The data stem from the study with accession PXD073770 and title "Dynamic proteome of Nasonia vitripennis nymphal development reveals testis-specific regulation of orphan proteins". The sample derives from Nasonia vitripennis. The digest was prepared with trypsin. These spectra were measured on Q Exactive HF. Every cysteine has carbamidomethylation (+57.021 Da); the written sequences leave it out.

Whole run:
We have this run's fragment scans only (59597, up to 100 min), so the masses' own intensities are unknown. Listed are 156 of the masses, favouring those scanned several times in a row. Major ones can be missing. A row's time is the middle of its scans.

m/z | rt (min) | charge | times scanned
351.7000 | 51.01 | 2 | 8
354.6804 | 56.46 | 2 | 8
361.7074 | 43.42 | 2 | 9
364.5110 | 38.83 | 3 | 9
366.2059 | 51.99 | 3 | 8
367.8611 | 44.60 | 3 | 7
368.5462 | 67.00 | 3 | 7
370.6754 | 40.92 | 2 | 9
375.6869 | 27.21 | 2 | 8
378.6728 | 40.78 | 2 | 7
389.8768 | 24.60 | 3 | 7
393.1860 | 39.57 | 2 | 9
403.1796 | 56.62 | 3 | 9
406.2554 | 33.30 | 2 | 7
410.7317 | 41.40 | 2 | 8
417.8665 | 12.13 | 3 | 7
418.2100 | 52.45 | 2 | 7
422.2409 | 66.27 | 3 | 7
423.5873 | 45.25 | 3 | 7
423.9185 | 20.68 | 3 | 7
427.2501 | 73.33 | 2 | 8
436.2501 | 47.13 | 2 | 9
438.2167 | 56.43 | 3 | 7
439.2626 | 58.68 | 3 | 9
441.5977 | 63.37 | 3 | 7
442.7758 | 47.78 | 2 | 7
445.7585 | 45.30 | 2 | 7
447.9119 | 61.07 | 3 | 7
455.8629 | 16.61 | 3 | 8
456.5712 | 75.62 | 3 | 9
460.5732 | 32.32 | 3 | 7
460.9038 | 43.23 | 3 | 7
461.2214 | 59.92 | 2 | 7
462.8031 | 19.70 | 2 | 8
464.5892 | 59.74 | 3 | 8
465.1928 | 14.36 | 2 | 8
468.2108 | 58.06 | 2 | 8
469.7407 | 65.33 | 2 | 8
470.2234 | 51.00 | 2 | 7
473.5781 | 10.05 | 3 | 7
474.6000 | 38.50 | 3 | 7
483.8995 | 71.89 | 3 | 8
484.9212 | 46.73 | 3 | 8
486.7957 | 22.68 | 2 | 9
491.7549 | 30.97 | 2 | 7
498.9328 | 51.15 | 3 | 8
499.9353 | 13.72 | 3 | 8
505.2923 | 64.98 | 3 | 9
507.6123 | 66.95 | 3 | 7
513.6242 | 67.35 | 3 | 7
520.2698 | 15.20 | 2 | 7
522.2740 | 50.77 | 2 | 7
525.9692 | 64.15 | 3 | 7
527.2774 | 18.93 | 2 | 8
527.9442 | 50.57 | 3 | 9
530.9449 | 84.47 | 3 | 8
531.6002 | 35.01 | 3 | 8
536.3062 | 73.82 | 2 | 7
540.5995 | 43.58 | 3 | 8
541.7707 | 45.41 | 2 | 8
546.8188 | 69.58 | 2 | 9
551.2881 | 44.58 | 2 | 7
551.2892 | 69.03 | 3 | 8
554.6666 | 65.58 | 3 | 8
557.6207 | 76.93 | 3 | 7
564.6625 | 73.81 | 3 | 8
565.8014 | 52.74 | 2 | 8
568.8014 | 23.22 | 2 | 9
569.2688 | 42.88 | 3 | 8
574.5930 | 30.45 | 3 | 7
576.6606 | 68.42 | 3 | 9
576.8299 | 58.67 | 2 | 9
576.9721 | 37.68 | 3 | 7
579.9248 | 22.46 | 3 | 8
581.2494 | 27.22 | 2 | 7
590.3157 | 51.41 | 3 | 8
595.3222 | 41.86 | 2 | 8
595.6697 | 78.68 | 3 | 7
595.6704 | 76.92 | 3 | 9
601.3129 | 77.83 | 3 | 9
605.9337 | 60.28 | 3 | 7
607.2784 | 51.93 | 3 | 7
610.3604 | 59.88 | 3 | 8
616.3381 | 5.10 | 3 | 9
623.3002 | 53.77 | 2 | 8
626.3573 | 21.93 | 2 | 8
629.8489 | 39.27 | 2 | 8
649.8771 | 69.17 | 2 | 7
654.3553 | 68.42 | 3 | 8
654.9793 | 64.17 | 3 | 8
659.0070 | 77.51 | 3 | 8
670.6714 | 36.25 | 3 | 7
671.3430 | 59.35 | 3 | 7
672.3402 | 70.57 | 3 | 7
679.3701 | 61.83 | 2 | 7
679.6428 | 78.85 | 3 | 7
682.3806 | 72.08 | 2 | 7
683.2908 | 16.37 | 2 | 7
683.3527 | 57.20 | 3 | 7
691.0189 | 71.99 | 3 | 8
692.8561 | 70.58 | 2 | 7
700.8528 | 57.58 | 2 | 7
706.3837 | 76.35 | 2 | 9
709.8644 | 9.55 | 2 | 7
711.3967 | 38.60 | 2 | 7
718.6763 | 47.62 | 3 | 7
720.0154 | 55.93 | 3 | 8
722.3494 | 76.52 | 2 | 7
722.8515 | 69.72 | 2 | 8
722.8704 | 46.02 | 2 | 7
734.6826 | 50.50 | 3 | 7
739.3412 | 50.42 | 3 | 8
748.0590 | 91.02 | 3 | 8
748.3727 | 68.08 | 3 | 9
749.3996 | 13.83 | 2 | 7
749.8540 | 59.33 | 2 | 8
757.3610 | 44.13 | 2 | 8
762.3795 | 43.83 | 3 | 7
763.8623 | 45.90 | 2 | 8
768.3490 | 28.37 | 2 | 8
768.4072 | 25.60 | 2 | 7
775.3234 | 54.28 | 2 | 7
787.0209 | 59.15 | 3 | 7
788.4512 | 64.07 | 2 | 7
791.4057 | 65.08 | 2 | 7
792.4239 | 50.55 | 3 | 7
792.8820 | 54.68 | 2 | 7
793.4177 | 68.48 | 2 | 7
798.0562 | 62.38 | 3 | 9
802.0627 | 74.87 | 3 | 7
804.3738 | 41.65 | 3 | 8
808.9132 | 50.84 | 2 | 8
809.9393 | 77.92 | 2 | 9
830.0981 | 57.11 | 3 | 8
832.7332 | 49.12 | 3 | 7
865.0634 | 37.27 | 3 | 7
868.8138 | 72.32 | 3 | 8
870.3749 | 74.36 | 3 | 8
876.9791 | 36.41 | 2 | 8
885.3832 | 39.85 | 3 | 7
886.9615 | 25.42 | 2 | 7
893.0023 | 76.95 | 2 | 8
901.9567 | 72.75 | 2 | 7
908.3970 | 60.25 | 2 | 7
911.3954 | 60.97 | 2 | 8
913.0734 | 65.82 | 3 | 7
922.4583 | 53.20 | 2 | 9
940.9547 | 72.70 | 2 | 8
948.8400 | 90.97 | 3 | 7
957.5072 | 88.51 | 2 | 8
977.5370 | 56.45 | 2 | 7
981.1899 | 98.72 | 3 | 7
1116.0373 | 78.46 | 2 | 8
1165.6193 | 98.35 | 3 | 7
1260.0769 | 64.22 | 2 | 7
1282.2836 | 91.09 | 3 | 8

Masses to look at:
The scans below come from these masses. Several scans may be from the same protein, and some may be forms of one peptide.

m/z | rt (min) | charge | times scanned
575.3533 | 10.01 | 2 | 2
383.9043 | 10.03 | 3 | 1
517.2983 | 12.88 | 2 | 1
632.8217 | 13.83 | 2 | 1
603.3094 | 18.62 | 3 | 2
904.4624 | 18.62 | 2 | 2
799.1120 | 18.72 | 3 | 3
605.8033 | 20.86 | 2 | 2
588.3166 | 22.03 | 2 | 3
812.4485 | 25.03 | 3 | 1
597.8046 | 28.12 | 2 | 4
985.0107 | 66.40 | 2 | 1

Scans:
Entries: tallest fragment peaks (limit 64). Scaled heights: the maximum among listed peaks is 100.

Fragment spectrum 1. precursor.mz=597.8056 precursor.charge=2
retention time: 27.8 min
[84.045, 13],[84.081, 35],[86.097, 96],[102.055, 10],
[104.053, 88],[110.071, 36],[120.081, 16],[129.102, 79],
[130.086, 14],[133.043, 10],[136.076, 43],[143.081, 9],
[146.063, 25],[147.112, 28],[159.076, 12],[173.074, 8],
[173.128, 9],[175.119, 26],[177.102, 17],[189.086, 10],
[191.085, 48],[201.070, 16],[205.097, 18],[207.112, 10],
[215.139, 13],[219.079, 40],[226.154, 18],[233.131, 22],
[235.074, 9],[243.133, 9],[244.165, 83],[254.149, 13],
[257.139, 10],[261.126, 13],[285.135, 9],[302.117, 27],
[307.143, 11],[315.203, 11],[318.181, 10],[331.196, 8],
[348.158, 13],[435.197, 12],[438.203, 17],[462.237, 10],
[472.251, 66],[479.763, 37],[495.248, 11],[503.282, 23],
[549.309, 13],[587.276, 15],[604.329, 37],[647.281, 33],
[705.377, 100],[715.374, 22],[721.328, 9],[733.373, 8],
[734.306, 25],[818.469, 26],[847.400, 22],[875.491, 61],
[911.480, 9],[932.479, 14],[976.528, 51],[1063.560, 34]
Peaks accounted for: {"705.377": "y7", "86.097": "Imm-L/I", "104.053": "Imm-M", "244.165": "y2", "129.102": "y1-H2O", "976.528": "y10", "191.085": "a2", "219.079": "b2", "604.329": "y6", "479.763": "y10-H2O^2", "84.081": "Imm-K-NH3", "1063.560": "y11", "147.112": "y1", "302.117": "b3-H2O", "503.282": "y5", "226.154": "y2-H2O", "201.070": "b2-H2O", "130.086": "y1-NH3", "215.139": "int(LT)", "159.076": "int(TG)", "315.203": "y3", "189.086": "int(ST)"}
Assignment: MSTGLTTSTAPK (0.99)
Protein: PPM-type phosphatase domain-containing protein (A0A7M7G8C3)

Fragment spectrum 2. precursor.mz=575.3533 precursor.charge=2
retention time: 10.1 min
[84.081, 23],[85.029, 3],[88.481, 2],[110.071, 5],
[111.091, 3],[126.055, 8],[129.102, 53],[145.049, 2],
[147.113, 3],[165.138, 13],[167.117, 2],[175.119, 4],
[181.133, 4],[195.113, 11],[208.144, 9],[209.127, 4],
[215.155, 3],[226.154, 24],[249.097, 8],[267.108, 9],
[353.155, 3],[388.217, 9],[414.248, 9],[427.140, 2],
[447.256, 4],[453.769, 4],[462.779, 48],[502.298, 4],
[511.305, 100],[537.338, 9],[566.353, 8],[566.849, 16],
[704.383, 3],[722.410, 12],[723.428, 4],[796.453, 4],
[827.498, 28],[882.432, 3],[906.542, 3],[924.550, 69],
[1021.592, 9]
Peaks accounted for: {"511.305": "y10^2", "924.550": "y9", "129.102": "y1-H2O", "462.779": "y9^2", "827.498": "y8", "226.154": "b2", "84.081": "Imm-K-NH3", "195.113": "int(PP)", "208.144": "b2-H2O", "414.248": "y8^2", "388.217": "y4", "1021.592": "y10", "537.338": "int(PPITK)", "566.353": "p-H2O^2", "453.769": "y9-H2O^2", "502.298": "b10^2", "209.127": "b2-NH3", "906.542": "y9-H2O", "147.113": "y1", "167.117": "int(PP-CO)"}
Assignment: KPPPITKPGSK (0.99)
Protein: PPM-type phosphatase domain-containing protein (A0A7M7G8C3)

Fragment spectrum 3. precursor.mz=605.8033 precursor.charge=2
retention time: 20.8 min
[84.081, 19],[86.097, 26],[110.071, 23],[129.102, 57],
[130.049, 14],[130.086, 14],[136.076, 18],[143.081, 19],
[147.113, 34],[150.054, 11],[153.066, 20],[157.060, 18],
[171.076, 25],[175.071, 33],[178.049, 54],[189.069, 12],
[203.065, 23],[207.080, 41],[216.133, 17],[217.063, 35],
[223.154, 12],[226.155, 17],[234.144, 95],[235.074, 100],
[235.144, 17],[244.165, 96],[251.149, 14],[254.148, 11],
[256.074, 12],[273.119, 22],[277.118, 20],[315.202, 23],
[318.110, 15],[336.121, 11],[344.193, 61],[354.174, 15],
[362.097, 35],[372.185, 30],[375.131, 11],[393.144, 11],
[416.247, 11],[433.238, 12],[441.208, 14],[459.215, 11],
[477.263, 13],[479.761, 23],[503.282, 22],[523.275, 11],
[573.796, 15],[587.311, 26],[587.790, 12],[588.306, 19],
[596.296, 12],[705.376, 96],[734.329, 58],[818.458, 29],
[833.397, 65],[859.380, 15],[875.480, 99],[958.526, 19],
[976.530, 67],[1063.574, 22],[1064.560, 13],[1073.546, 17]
Relative to scan 1, this peptide measures about 16.00 Da heavier. The peaks in common include scan 1's y1, y2, y3, y5, y7, y10 and y11. Shifted by that mass: scan 1's b2 to 235.074.
Peaks accounted for: {"235.074": "b2", "875.480": "y9", "705.376": "y7", "244.165": "y2", "976.530": "y10", "129.102": "y1-H2O", "207.080": "a2", "217.063": "b2-H2O", "147.113": "y1", "818.458": "y8", "86.097": "Imm-L/I", "171.076": "b2-CH4SO", "479.761": "y10-H2O^2", "315.202": "y3", "503.282": "y5", "1063.574": "y11", "84.081": "Imm-K-NH3", "958.526": "y10-H2O", "226.155": "y2-H2O", "318.110": "b3-H2O", "130.086": "y1-NH3", "416.247": "y4", "336.121": "b3", "393.144": "b4", "523.275": "y11-H2O^2", "375.131": "b4-H2O"}
Assignment: M[+15.9949]STGLTTSTAPK (0.99)
Protein: PPM-type phosphatase domain-containing protein (A0A7M7G8C3)

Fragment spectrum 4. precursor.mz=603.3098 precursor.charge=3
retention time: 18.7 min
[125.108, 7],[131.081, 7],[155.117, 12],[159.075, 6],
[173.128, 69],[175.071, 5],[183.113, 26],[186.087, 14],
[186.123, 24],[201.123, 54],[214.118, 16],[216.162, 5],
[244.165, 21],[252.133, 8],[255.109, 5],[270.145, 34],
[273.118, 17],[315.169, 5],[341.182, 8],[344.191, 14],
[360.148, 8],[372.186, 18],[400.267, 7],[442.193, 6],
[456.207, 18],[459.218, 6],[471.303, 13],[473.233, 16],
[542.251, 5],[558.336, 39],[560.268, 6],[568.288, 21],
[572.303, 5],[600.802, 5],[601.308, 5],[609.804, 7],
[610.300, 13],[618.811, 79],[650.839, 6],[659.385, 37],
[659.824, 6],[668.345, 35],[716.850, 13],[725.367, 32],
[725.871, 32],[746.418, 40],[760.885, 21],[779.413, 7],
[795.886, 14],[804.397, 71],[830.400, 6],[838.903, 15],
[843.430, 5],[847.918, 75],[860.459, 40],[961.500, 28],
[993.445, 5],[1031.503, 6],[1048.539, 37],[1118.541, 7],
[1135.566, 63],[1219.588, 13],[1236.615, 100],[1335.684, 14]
Peaks accounted for: {"1236.615": "y12", "618.811": "y12^2", "847.918": "y17^2", "804.397": "y16^2", "173.128": "a2", "1135.566": "y11", "201.123": "b2", "860.459": "y8", "746.418": "y7", "558.336": "y5", "659.385": "y6", "1048.539": "y10", "668.345": "y13^2", "270.145": "b3-H2O", "725.871": "y14^2 M+1", "725.367": "y14^2", "961.500": "y9", "183.113": "b2-H2O", "186.123": "int(NV-CO)", "760.885": "y15^2", "568.288": "y11^2", "244.165": "y2", "372.186": "int(SANV)", "456.207": "b5-NH3", "273.118": "int(SAN)", "473.233": "b5", "214.118": "int(NV)", "838.903": "y17-H2O^2", "186.087": "int(AN)", "795.886": "y16-NH3^2", "1335.684": "y13", "471.303": "y4", "716.850": "y14-NH3^2", "610.300": "y12-NH3^2", "1219.588": "y12-NH3", "341.182": "b4-H2O", "360.148": "int(SSAN)", "1118.541": "y11-NH3", "400.267": "y3", "131.081": "int(SA-CO)", "609.804": "y12-H2O^2", "159.075": "int(SA)", "659.824": "y13-NH3^2", "1031.503": "y10-NH3", "572.303": "b6", "843.430": "y8-NH3", "175.071": "int(SS)", "315.169": "int(NVT)", "255.109": "int(SAN-H2O)"}
Assignment: LSSANVTSSTNSTSARPK (0.99)
Protein: PPM-type phosphatase domain-containing protein (A0A7M7G8C3)

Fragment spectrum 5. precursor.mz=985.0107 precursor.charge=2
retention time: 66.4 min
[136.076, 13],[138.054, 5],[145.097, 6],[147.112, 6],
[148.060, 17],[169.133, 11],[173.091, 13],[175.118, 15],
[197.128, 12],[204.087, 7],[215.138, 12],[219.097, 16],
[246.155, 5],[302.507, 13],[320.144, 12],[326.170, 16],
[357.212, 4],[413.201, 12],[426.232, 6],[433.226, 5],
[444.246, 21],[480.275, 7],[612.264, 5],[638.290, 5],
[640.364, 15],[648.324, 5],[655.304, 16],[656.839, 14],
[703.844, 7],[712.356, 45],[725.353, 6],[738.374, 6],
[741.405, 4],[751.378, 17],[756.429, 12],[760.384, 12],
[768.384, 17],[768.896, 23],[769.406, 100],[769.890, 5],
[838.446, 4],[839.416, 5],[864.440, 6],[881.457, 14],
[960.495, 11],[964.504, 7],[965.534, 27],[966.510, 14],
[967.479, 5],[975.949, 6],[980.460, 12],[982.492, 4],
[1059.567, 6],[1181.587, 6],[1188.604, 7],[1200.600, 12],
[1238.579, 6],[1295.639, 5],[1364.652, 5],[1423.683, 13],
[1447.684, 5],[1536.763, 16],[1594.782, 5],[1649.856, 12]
Peaks accounted for: {"769.406": "b7", "712.356": "b13^2", "965.534": "b9", "768.896": "b14^2", "444.246": "b4", "148.060": "y1", "655.304": "int(PVTDNQ)", "326.170": "int(PVE)", "1536.763": "b14", "219.097": "y2", "640.364": "b6", "173.091": "int(TA)", "1423.683": "b13", "413.201": "int(DISP)", "1649.856": "b15", "320.144": "y3", "215.138": "int(IT)", "197.128": "int(PV)", "760.384": "b14-NH3^2", "1200.600": "y11", "169.133": "int(PV-CO)", "703.844": "b13-NH3^2", "145.097": "int(TA-CO)", "426.232": "b4-H2O", "1181.587": "b11", "433.226": "y4", "1594.782": "y15-H2O", "1295.639": "b12", "648.324": "b12^2", "357.212": "b3"}
Assignment: KDISPVEPVTDNQLITAE (0.99)
Protein: PPM-type phosphatase domain-containing protein (A0A7M7G8C3)

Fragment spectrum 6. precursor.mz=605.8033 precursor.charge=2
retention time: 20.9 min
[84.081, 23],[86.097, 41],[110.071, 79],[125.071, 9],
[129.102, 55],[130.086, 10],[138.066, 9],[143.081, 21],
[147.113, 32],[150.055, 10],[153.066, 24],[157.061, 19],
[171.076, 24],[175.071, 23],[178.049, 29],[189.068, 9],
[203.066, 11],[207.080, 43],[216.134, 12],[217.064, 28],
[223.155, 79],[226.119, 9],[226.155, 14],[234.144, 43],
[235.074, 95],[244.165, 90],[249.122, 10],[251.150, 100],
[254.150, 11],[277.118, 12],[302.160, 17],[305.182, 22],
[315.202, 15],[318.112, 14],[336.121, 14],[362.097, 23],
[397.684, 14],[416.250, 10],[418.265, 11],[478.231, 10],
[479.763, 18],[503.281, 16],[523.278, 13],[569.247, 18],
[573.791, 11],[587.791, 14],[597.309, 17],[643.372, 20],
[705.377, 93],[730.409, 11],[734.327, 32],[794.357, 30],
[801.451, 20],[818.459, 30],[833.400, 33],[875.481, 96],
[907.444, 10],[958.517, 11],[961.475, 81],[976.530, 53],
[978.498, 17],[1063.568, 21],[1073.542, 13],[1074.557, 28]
Same precursor as scan 3 and at about the same time. Recurring here: that scan's y3, y4, y5, y7, y8, y9, y10 and y11.
Peaks accounted for: {"875.481": "y9", "235.074": "b2", "705.377": "y7", "244.165": "y2", "129.102": "y1-H2O", "976.530": "y10", "207.080": "a2", "86.097": "Imm-L/I", "147.113": "y1", "818.459": "y8", "217.064": "b2-H2O", "171.076": "b2-CH4SO", "84.081": "Imm-K-NH3", "1063.568": "y11", "479.763": "y10-H2O^2", "503.281": "y5", "315.202": "y3", "336.121": "b3", "226.155": "y2-H2O", "318.112": "b3-H2O", "523.278": "y11-H2O^2", "958.517": "y10-H2O", "416.250": "y4", "130.086": "y1-NH3"}
Assignment: M[+15.9949]STGLTTSTAPK (0.99)
Protein: PPM-type phosphatase domain-containing protein (A0A7M7G8C3)

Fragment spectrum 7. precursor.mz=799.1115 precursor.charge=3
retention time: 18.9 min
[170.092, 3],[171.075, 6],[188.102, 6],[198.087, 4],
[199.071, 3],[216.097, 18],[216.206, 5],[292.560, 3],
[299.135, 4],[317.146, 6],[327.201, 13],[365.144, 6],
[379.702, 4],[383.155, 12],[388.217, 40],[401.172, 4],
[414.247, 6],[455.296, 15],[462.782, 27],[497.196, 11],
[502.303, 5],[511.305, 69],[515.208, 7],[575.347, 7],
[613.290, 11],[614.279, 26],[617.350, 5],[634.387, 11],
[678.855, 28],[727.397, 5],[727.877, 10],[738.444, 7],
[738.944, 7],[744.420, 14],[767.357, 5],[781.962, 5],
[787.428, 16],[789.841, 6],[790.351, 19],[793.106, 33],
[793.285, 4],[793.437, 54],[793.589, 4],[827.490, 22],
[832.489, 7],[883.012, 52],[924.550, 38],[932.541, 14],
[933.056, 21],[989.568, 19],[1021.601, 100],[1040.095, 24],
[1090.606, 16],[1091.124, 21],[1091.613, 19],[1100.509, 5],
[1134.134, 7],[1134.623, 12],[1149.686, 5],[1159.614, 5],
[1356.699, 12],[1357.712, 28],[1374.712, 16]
Against scan 2, the neutral mass is about 1245.62 Da heavier. Shared peaks include scan 2's y4, y8, y8^2, y9, y9^2, y10 and y10^2.
Peaks accounted for: {"1021.601": "y10", "511.305": "y10^2", "793.437": "p-NH3^3", "883.012": "y17^2", "388.217": "y4", "924.550": "y9", "793.106": "p-H2O^3", "1357.712": "b13-NH3", "678.855": "b13-H2O^2", "462.782": "y9^2", "614.279": "b6-NH3", "1040.095": "y20^2", "827.490": "y8", "989.568": "y19^2", "216.097": "b2", "1090.606": "y21^2", "1374.712": "b13", "455.296": "int(PTKK)", "932.541": "y18^2", "327.201": "int(PTK)", "1356.699": "b13-H2O", "634.387": "int(PPPITK)", "613.290": "b6-H2O", "727.877": "b14-NH3^2", "738.944": "y14^2 M+1", "1134.134": "y22^2", "575.347": "y11^2", "738.444": "y14^2", "832.489": "y16^2", "515.208": "b5-NH3", "188.102": "a2", "317.146": "b3", "414.247": "y8^2", "1149.686": "y11", "617.350": "y6", "781.962": "y15^2", "502.303": "y10-H2O^2", "727.397": "b14-H2O^2", "1100.509": "b11-H2O", "299.135": "b3-H2O", "198.087": "b2-H2O", "401.172": "b4-NH3", "199.071": "b2-NH3"}
Assignment: QSTTNVTTSPTKKPPPITKPGSK (0.99)
Protein: PPM-type phosphatase domain-containing protein (A0A7M7G8C3)

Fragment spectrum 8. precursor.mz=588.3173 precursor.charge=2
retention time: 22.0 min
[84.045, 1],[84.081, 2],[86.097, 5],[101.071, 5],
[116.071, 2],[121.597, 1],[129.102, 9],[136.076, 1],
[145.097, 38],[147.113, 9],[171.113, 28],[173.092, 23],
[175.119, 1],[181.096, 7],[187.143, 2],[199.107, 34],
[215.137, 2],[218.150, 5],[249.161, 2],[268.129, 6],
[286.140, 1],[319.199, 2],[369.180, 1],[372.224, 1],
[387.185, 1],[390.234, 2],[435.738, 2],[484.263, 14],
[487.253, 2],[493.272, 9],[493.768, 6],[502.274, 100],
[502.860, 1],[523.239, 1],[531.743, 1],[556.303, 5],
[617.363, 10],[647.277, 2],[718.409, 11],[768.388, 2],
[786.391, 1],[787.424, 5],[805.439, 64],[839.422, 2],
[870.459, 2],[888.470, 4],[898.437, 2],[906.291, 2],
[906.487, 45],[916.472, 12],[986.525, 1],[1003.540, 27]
Peaks accounted for: {"502.274": "y10^2", "805.439": "y8", "906.487": "y9", "145.097": "a2", "199.107": "int(PT)", "171.113": "int(PT-CO)", "1003.540": "y10", "173.092": "b2", "718.409": "y7", "617.363": "y6", "129.102": "y1-H2O", "147.113": "y1", "493.272": "y10-H2O^2", "181.096": "int(PT-H2O)", "268.129": "int(PTS-H2O)", "218.150": "y2", "86.097": "Imm-L/I", "787.424": "y8-H2O", "888.470": "y9-H2O", "84.081": "Imm-K-NH3", "768.388": "b8-H2O", "390.234": "y4", "319.199": "y3", "187.143": "int(TL-CO)", "215.137": "int(TL)", "487.253": "y5-NH3", "839.422": "b9-H2O", "372.224": "y4-H2O", "786.391": "b8", "387.185": "int(PTST)", "286.140": "int(PTS)"}
Assignment: TAPTSTLNATAK (0.99)
Protein: PPM-type phosphatase domain-containing protein (A0A7M7G8C3)

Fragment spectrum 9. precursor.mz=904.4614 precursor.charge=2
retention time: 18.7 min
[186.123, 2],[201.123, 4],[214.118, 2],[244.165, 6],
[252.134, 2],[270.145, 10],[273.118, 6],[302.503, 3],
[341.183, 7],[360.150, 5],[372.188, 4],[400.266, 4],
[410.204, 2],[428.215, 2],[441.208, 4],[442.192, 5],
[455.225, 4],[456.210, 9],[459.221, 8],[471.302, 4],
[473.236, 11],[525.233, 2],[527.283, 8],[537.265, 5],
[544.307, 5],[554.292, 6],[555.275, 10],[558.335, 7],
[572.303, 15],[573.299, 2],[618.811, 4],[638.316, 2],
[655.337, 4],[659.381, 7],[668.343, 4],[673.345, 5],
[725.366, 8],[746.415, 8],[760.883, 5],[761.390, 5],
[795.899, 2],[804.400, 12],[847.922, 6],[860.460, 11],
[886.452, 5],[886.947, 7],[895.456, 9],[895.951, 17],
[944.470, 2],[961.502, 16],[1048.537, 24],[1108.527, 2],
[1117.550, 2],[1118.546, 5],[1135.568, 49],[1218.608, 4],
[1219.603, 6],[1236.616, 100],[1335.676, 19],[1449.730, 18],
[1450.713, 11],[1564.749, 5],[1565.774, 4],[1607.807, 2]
Same neutral mass as scan 4, in a different charge state and at about the same time. Recurring here: that scan's y12, y12^2, y13, y13^2, y14^2, y15^2, y16^2 and y17^2.
Peaks accounted for: {"1236.616": "y12", "1135.568": "y11", "1048.537": "y10", "1335.676": "y13", "1449.730": "y14", "895.951": "p-NH3^2", "961.502": "y9", "572.303": "b6", "804.400": "y16^2", "473.236": "b5", "860.460": "y8", "555.275": "b6-NH3", "270.145": "b3-H2O", "895.456": "p-H2O^2", "456.210": "b5-NH3", "725.366": "y14^2", "746.415": "y7", "341.183": "b4-H2O", "558.335": "y5", "659.381": "y6", "273.118": "int(SAN)", "554.292": "b6-H2O", "244.165": "y2", "847.922": "y17^2", "761.390": "y15^2 M+1", "673.345": "b7", "360.150": "int(SSAN)", "760.883": "y15^2", "1118.546": "y11-NH3", "1564.749": "b16", "544.307": "a6", "618.811": "y12^2", "668.343": "y13^2", "400.266": "y3", "455.225": "b5-H2O", "372.188": "int(SANV)", "201.123": "b2", "471.302": "y4", "655.337": "b7-H2O", "1218.608": "y12-H2O", "1117.550": "y11-H2O", "214.118": "int(NV)", "1607.807": "y16", "186.123": "int(NV-CO)", "944.470": "y9-NH3"}
Assignment: LSSANVTSSTNSTSARPK (0.99)
Protein: PPM-type phosphatase domain-containing protein (A0A7M7G8C3)

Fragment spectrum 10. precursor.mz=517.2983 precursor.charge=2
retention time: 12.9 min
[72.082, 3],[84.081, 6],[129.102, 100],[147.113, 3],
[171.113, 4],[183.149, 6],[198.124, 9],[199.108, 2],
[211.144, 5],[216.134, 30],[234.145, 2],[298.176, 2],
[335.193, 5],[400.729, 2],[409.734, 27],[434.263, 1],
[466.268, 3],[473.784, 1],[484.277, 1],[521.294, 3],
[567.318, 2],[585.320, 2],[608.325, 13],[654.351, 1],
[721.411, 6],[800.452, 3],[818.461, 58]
Peaks accounted for: {"129.102": "y1-H2O", "818.461": "y8", "216.134": "b2", "409.734": "y8^2", "608.325": "y6", "198.124": "b2-H2O", "721.411": "y7", "183.149": "int(PL-CO)", "84.081": "Imm-K-NH3", "335.193": "y3", "211.144": "int(PL)", "72.082": "Imm-V", "800.452": "b8", "147.113": "y1", "521.294": "y5", "400.729": "b8^2", "298.176": "int(PLS)", "234.145": "y2", "199.108": "b2-NH3", "484.277": "int(PLSSV)", "434.263": "y4", "473.784": "y9^2"}
Assignment: SKPLSSVTSK (0.99)
Protein: PPM-type phosphatase domain-containing protein (A0A7M7G8C3)

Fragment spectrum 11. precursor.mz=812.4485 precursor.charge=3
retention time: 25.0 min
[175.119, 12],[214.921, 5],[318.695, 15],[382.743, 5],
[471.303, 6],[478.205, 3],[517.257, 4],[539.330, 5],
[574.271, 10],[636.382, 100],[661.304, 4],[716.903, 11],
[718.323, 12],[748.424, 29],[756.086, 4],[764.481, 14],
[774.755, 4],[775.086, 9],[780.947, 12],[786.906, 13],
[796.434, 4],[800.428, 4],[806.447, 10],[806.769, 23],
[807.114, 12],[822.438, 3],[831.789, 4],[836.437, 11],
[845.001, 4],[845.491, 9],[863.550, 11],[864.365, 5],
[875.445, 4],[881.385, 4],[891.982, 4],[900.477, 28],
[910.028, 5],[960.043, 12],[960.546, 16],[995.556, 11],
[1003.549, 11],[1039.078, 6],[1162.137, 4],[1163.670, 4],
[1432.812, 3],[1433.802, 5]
Peaks accounted for: {"636.382": "y6", "900.477": "b18^2", "806.769": "p-NH3^3", "960.546": "y18^2 M+1", "318.695": "y6^2", "764.481": "y7", "786.906": "b16^2", "780.947": "y15^2", "175.119": "y1", "960.043": "y18^2", "836.437": "b17^2", "716.903": "y14^2", "995.556": "y19^2", "863.550": "y8", "1003.549": "b10", "806.447": "p-H2O^3", "775.086": "y23^3 M+1", "1039.078": "y20^2", "382.743": "y7^2", "539.330": "y5", "774.755": "y23^3", "845.001": "y16^2", "1163.670": "y11", "517.257": "b6", "891.982": "b18-NH3^2", "875.445": "b9", "1432.812": "y14"}
Assignment: IGSTSATEKKPTANGEVKPPPIGR (0.99)
Protein: PPM-type phosphatase domain-containing protein (A0A7M7G8C3)

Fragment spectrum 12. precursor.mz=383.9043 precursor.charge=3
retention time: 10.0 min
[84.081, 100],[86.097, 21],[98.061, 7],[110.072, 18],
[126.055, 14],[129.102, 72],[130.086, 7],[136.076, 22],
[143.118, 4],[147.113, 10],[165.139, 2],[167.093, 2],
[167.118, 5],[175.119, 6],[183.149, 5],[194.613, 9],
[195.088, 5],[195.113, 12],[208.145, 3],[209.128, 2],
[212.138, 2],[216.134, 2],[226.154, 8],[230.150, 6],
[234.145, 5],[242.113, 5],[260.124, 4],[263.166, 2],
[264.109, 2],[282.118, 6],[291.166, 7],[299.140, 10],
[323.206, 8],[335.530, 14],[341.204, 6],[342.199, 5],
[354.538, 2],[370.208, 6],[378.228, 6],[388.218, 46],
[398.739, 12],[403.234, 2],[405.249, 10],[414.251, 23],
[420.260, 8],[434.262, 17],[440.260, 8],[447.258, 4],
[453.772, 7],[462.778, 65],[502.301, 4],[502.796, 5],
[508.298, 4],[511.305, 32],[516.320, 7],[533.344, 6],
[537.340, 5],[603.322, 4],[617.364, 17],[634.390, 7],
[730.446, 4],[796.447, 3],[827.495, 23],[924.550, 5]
Same neutral mass as scan 2, in a different charge state and at about the same time. Recurring here: scan 2's b10^2, y1, y4, y8, y8^2, y9, y9^2 and y10^2.
Peaks accounted for: {"84.081": "Imm-K-NH3", "129.102": "y1-H2O", "462.778": "y9^2", "388.218": "y4", "511.305": "y10^2", "827.495": "y8", "414.251": "y8^2", "86.097": "Imm-L/I", "617.364": "y6", "195.113": "int(PP)", "147.113": "y1", "405.249": "y8-H2O^2", "194.613": "y4^2", "226.154": "b2", "420.260": "b4", "323.206": "b3", "634.390": "b6", "130.086": "y1-NH3", "453.772": "y9-H2O^2", "291.166": "y3", "341.204": "y10^3", "378.228": "p-NH3^3", "370.208": "y4-H2O", "533.344": "b5", "230.150": "int(TK)", "234.145": "y2", "924.550": "y9", "242.113": "int(PGS)", "502.796": "y10-NH3^2", "167.118": "int(PP-CO)", "537.340": "int(PPITK)", "502.301": "b10^2", "730.446": "y7", "208.145": "b2-H2O", "209.128": "b2-NH3", "403.234": "b4-NH3", "212.138": "int(TK-H2O)", "216.134": "y2-H2O"}
Assignment: KPPPITKPGSK (0.99)
Protein: PPM-type phosphatase domain-containing protein (A0A7M7G8C3)

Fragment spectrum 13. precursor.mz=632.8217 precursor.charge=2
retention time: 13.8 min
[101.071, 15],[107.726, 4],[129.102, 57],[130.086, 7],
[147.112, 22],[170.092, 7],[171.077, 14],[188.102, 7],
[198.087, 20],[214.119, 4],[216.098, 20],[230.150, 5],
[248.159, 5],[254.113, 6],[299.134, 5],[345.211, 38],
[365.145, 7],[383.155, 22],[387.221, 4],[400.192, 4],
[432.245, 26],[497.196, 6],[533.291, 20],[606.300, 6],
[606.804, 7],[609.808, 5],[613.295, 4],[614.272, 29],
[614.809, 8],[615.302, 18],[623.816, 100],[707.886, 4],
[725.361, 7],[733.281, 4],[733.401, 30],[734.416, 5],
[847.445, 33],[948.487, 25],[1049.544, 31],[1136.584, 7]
Peaks accounted for: {"623.816": "p-H2O^2", "129.102": "y1-H2O", "345.211": "y3", "847.445": "y8", "1049.544": "y10", "733.401": "y7", "614.272": "b6-NH3", "432.245": "y4", "948.487": "y9", "147.112": "y1", "216.098": "b2", "533.291": "y5", "198.087": "b2-H2O", "101.071": "a1", "1136.584": "y11", "130.086": "y1-NH3", "188.102": "a2", "299.134": "b3-H2O", "248.159": "y2", "230.150": "y2-H2O", "613.295": "b6-H2O", "214.119": "int(NV)"}
Assignment: QSTTNVTTSPTK (0.99)
Protein: PPM-type phosphatase domain-containing protein (A0A7M7G8C3)

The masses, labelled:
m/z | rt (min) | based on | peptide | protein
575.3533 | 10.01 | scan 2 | KPPPITKPGSK | PPM-type phosphatase domain-containing protein (A0A7M7G8C3)
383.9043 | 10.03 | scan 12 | KPPPITKPGSK | PPM-type phosphatase domain-containing protein (A0A7M7G8C3)
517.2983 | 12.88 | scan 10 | SKPLSSVTSK | PPM-type phosphatase domain-containing protein (A0A7M7G8C3)
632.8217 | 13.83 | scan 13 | QSTTNVTTSPTK | PPM-type phosphatase domain-containing protein (A0A7M7G8C3)
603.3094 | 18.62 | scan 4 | LSSANVTSSTNSTSARPK | PPM-type phosphatase domain-containing protein (A0A7M7G8C3)
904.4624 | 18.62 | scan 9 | LSSANVTSSTNSTSARPK | PPM-type phosphatase domain-containing protein (A0A7M7G8C3)
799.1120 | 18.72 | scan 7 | QSTTNVTTSPTKKPPPITKPGSK | PPM-type phosphatase domain-containing protein (A0A7M7G8C3)
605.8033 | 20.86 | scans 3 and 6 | M[+15.9949]STGLTTSTAPK | PPM-type phosphatase domain-containing protein (A0A7M7G8C3)
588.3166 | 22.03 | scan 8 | TAPTSTLNATAK | PPM-type phosphatase domain-containing protein (A0A7M7G8C3)
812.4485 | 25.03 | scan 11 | IGSTSATEKKPTANGEVKPPPIGR | PPM-type phosphatase domain-containing protein (A0A7M7G8C3)
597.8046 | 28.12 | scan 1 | MSTGLTTSTAPK | PPM-type phosphatase domain-containing protein (A0A7M7G8C3)
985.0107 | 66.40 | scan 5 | KDISPVEPVTDNQLITAE | PPM-type phosphatase domain-containing protein (A0A7M7G8C3)

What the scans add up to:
- Scans 1, 2, 3, 4, 5, 6, 7, 8, 9, 10, 11, 12 and 13: 9 peptides of PPM-type phosphatase domain-containing protein (A0A7M7G8C3). These scans cover residues 1617-1650, 1682-1693, 1709-1738, 1801-1823 and 1889-1906 of its 1906 residues.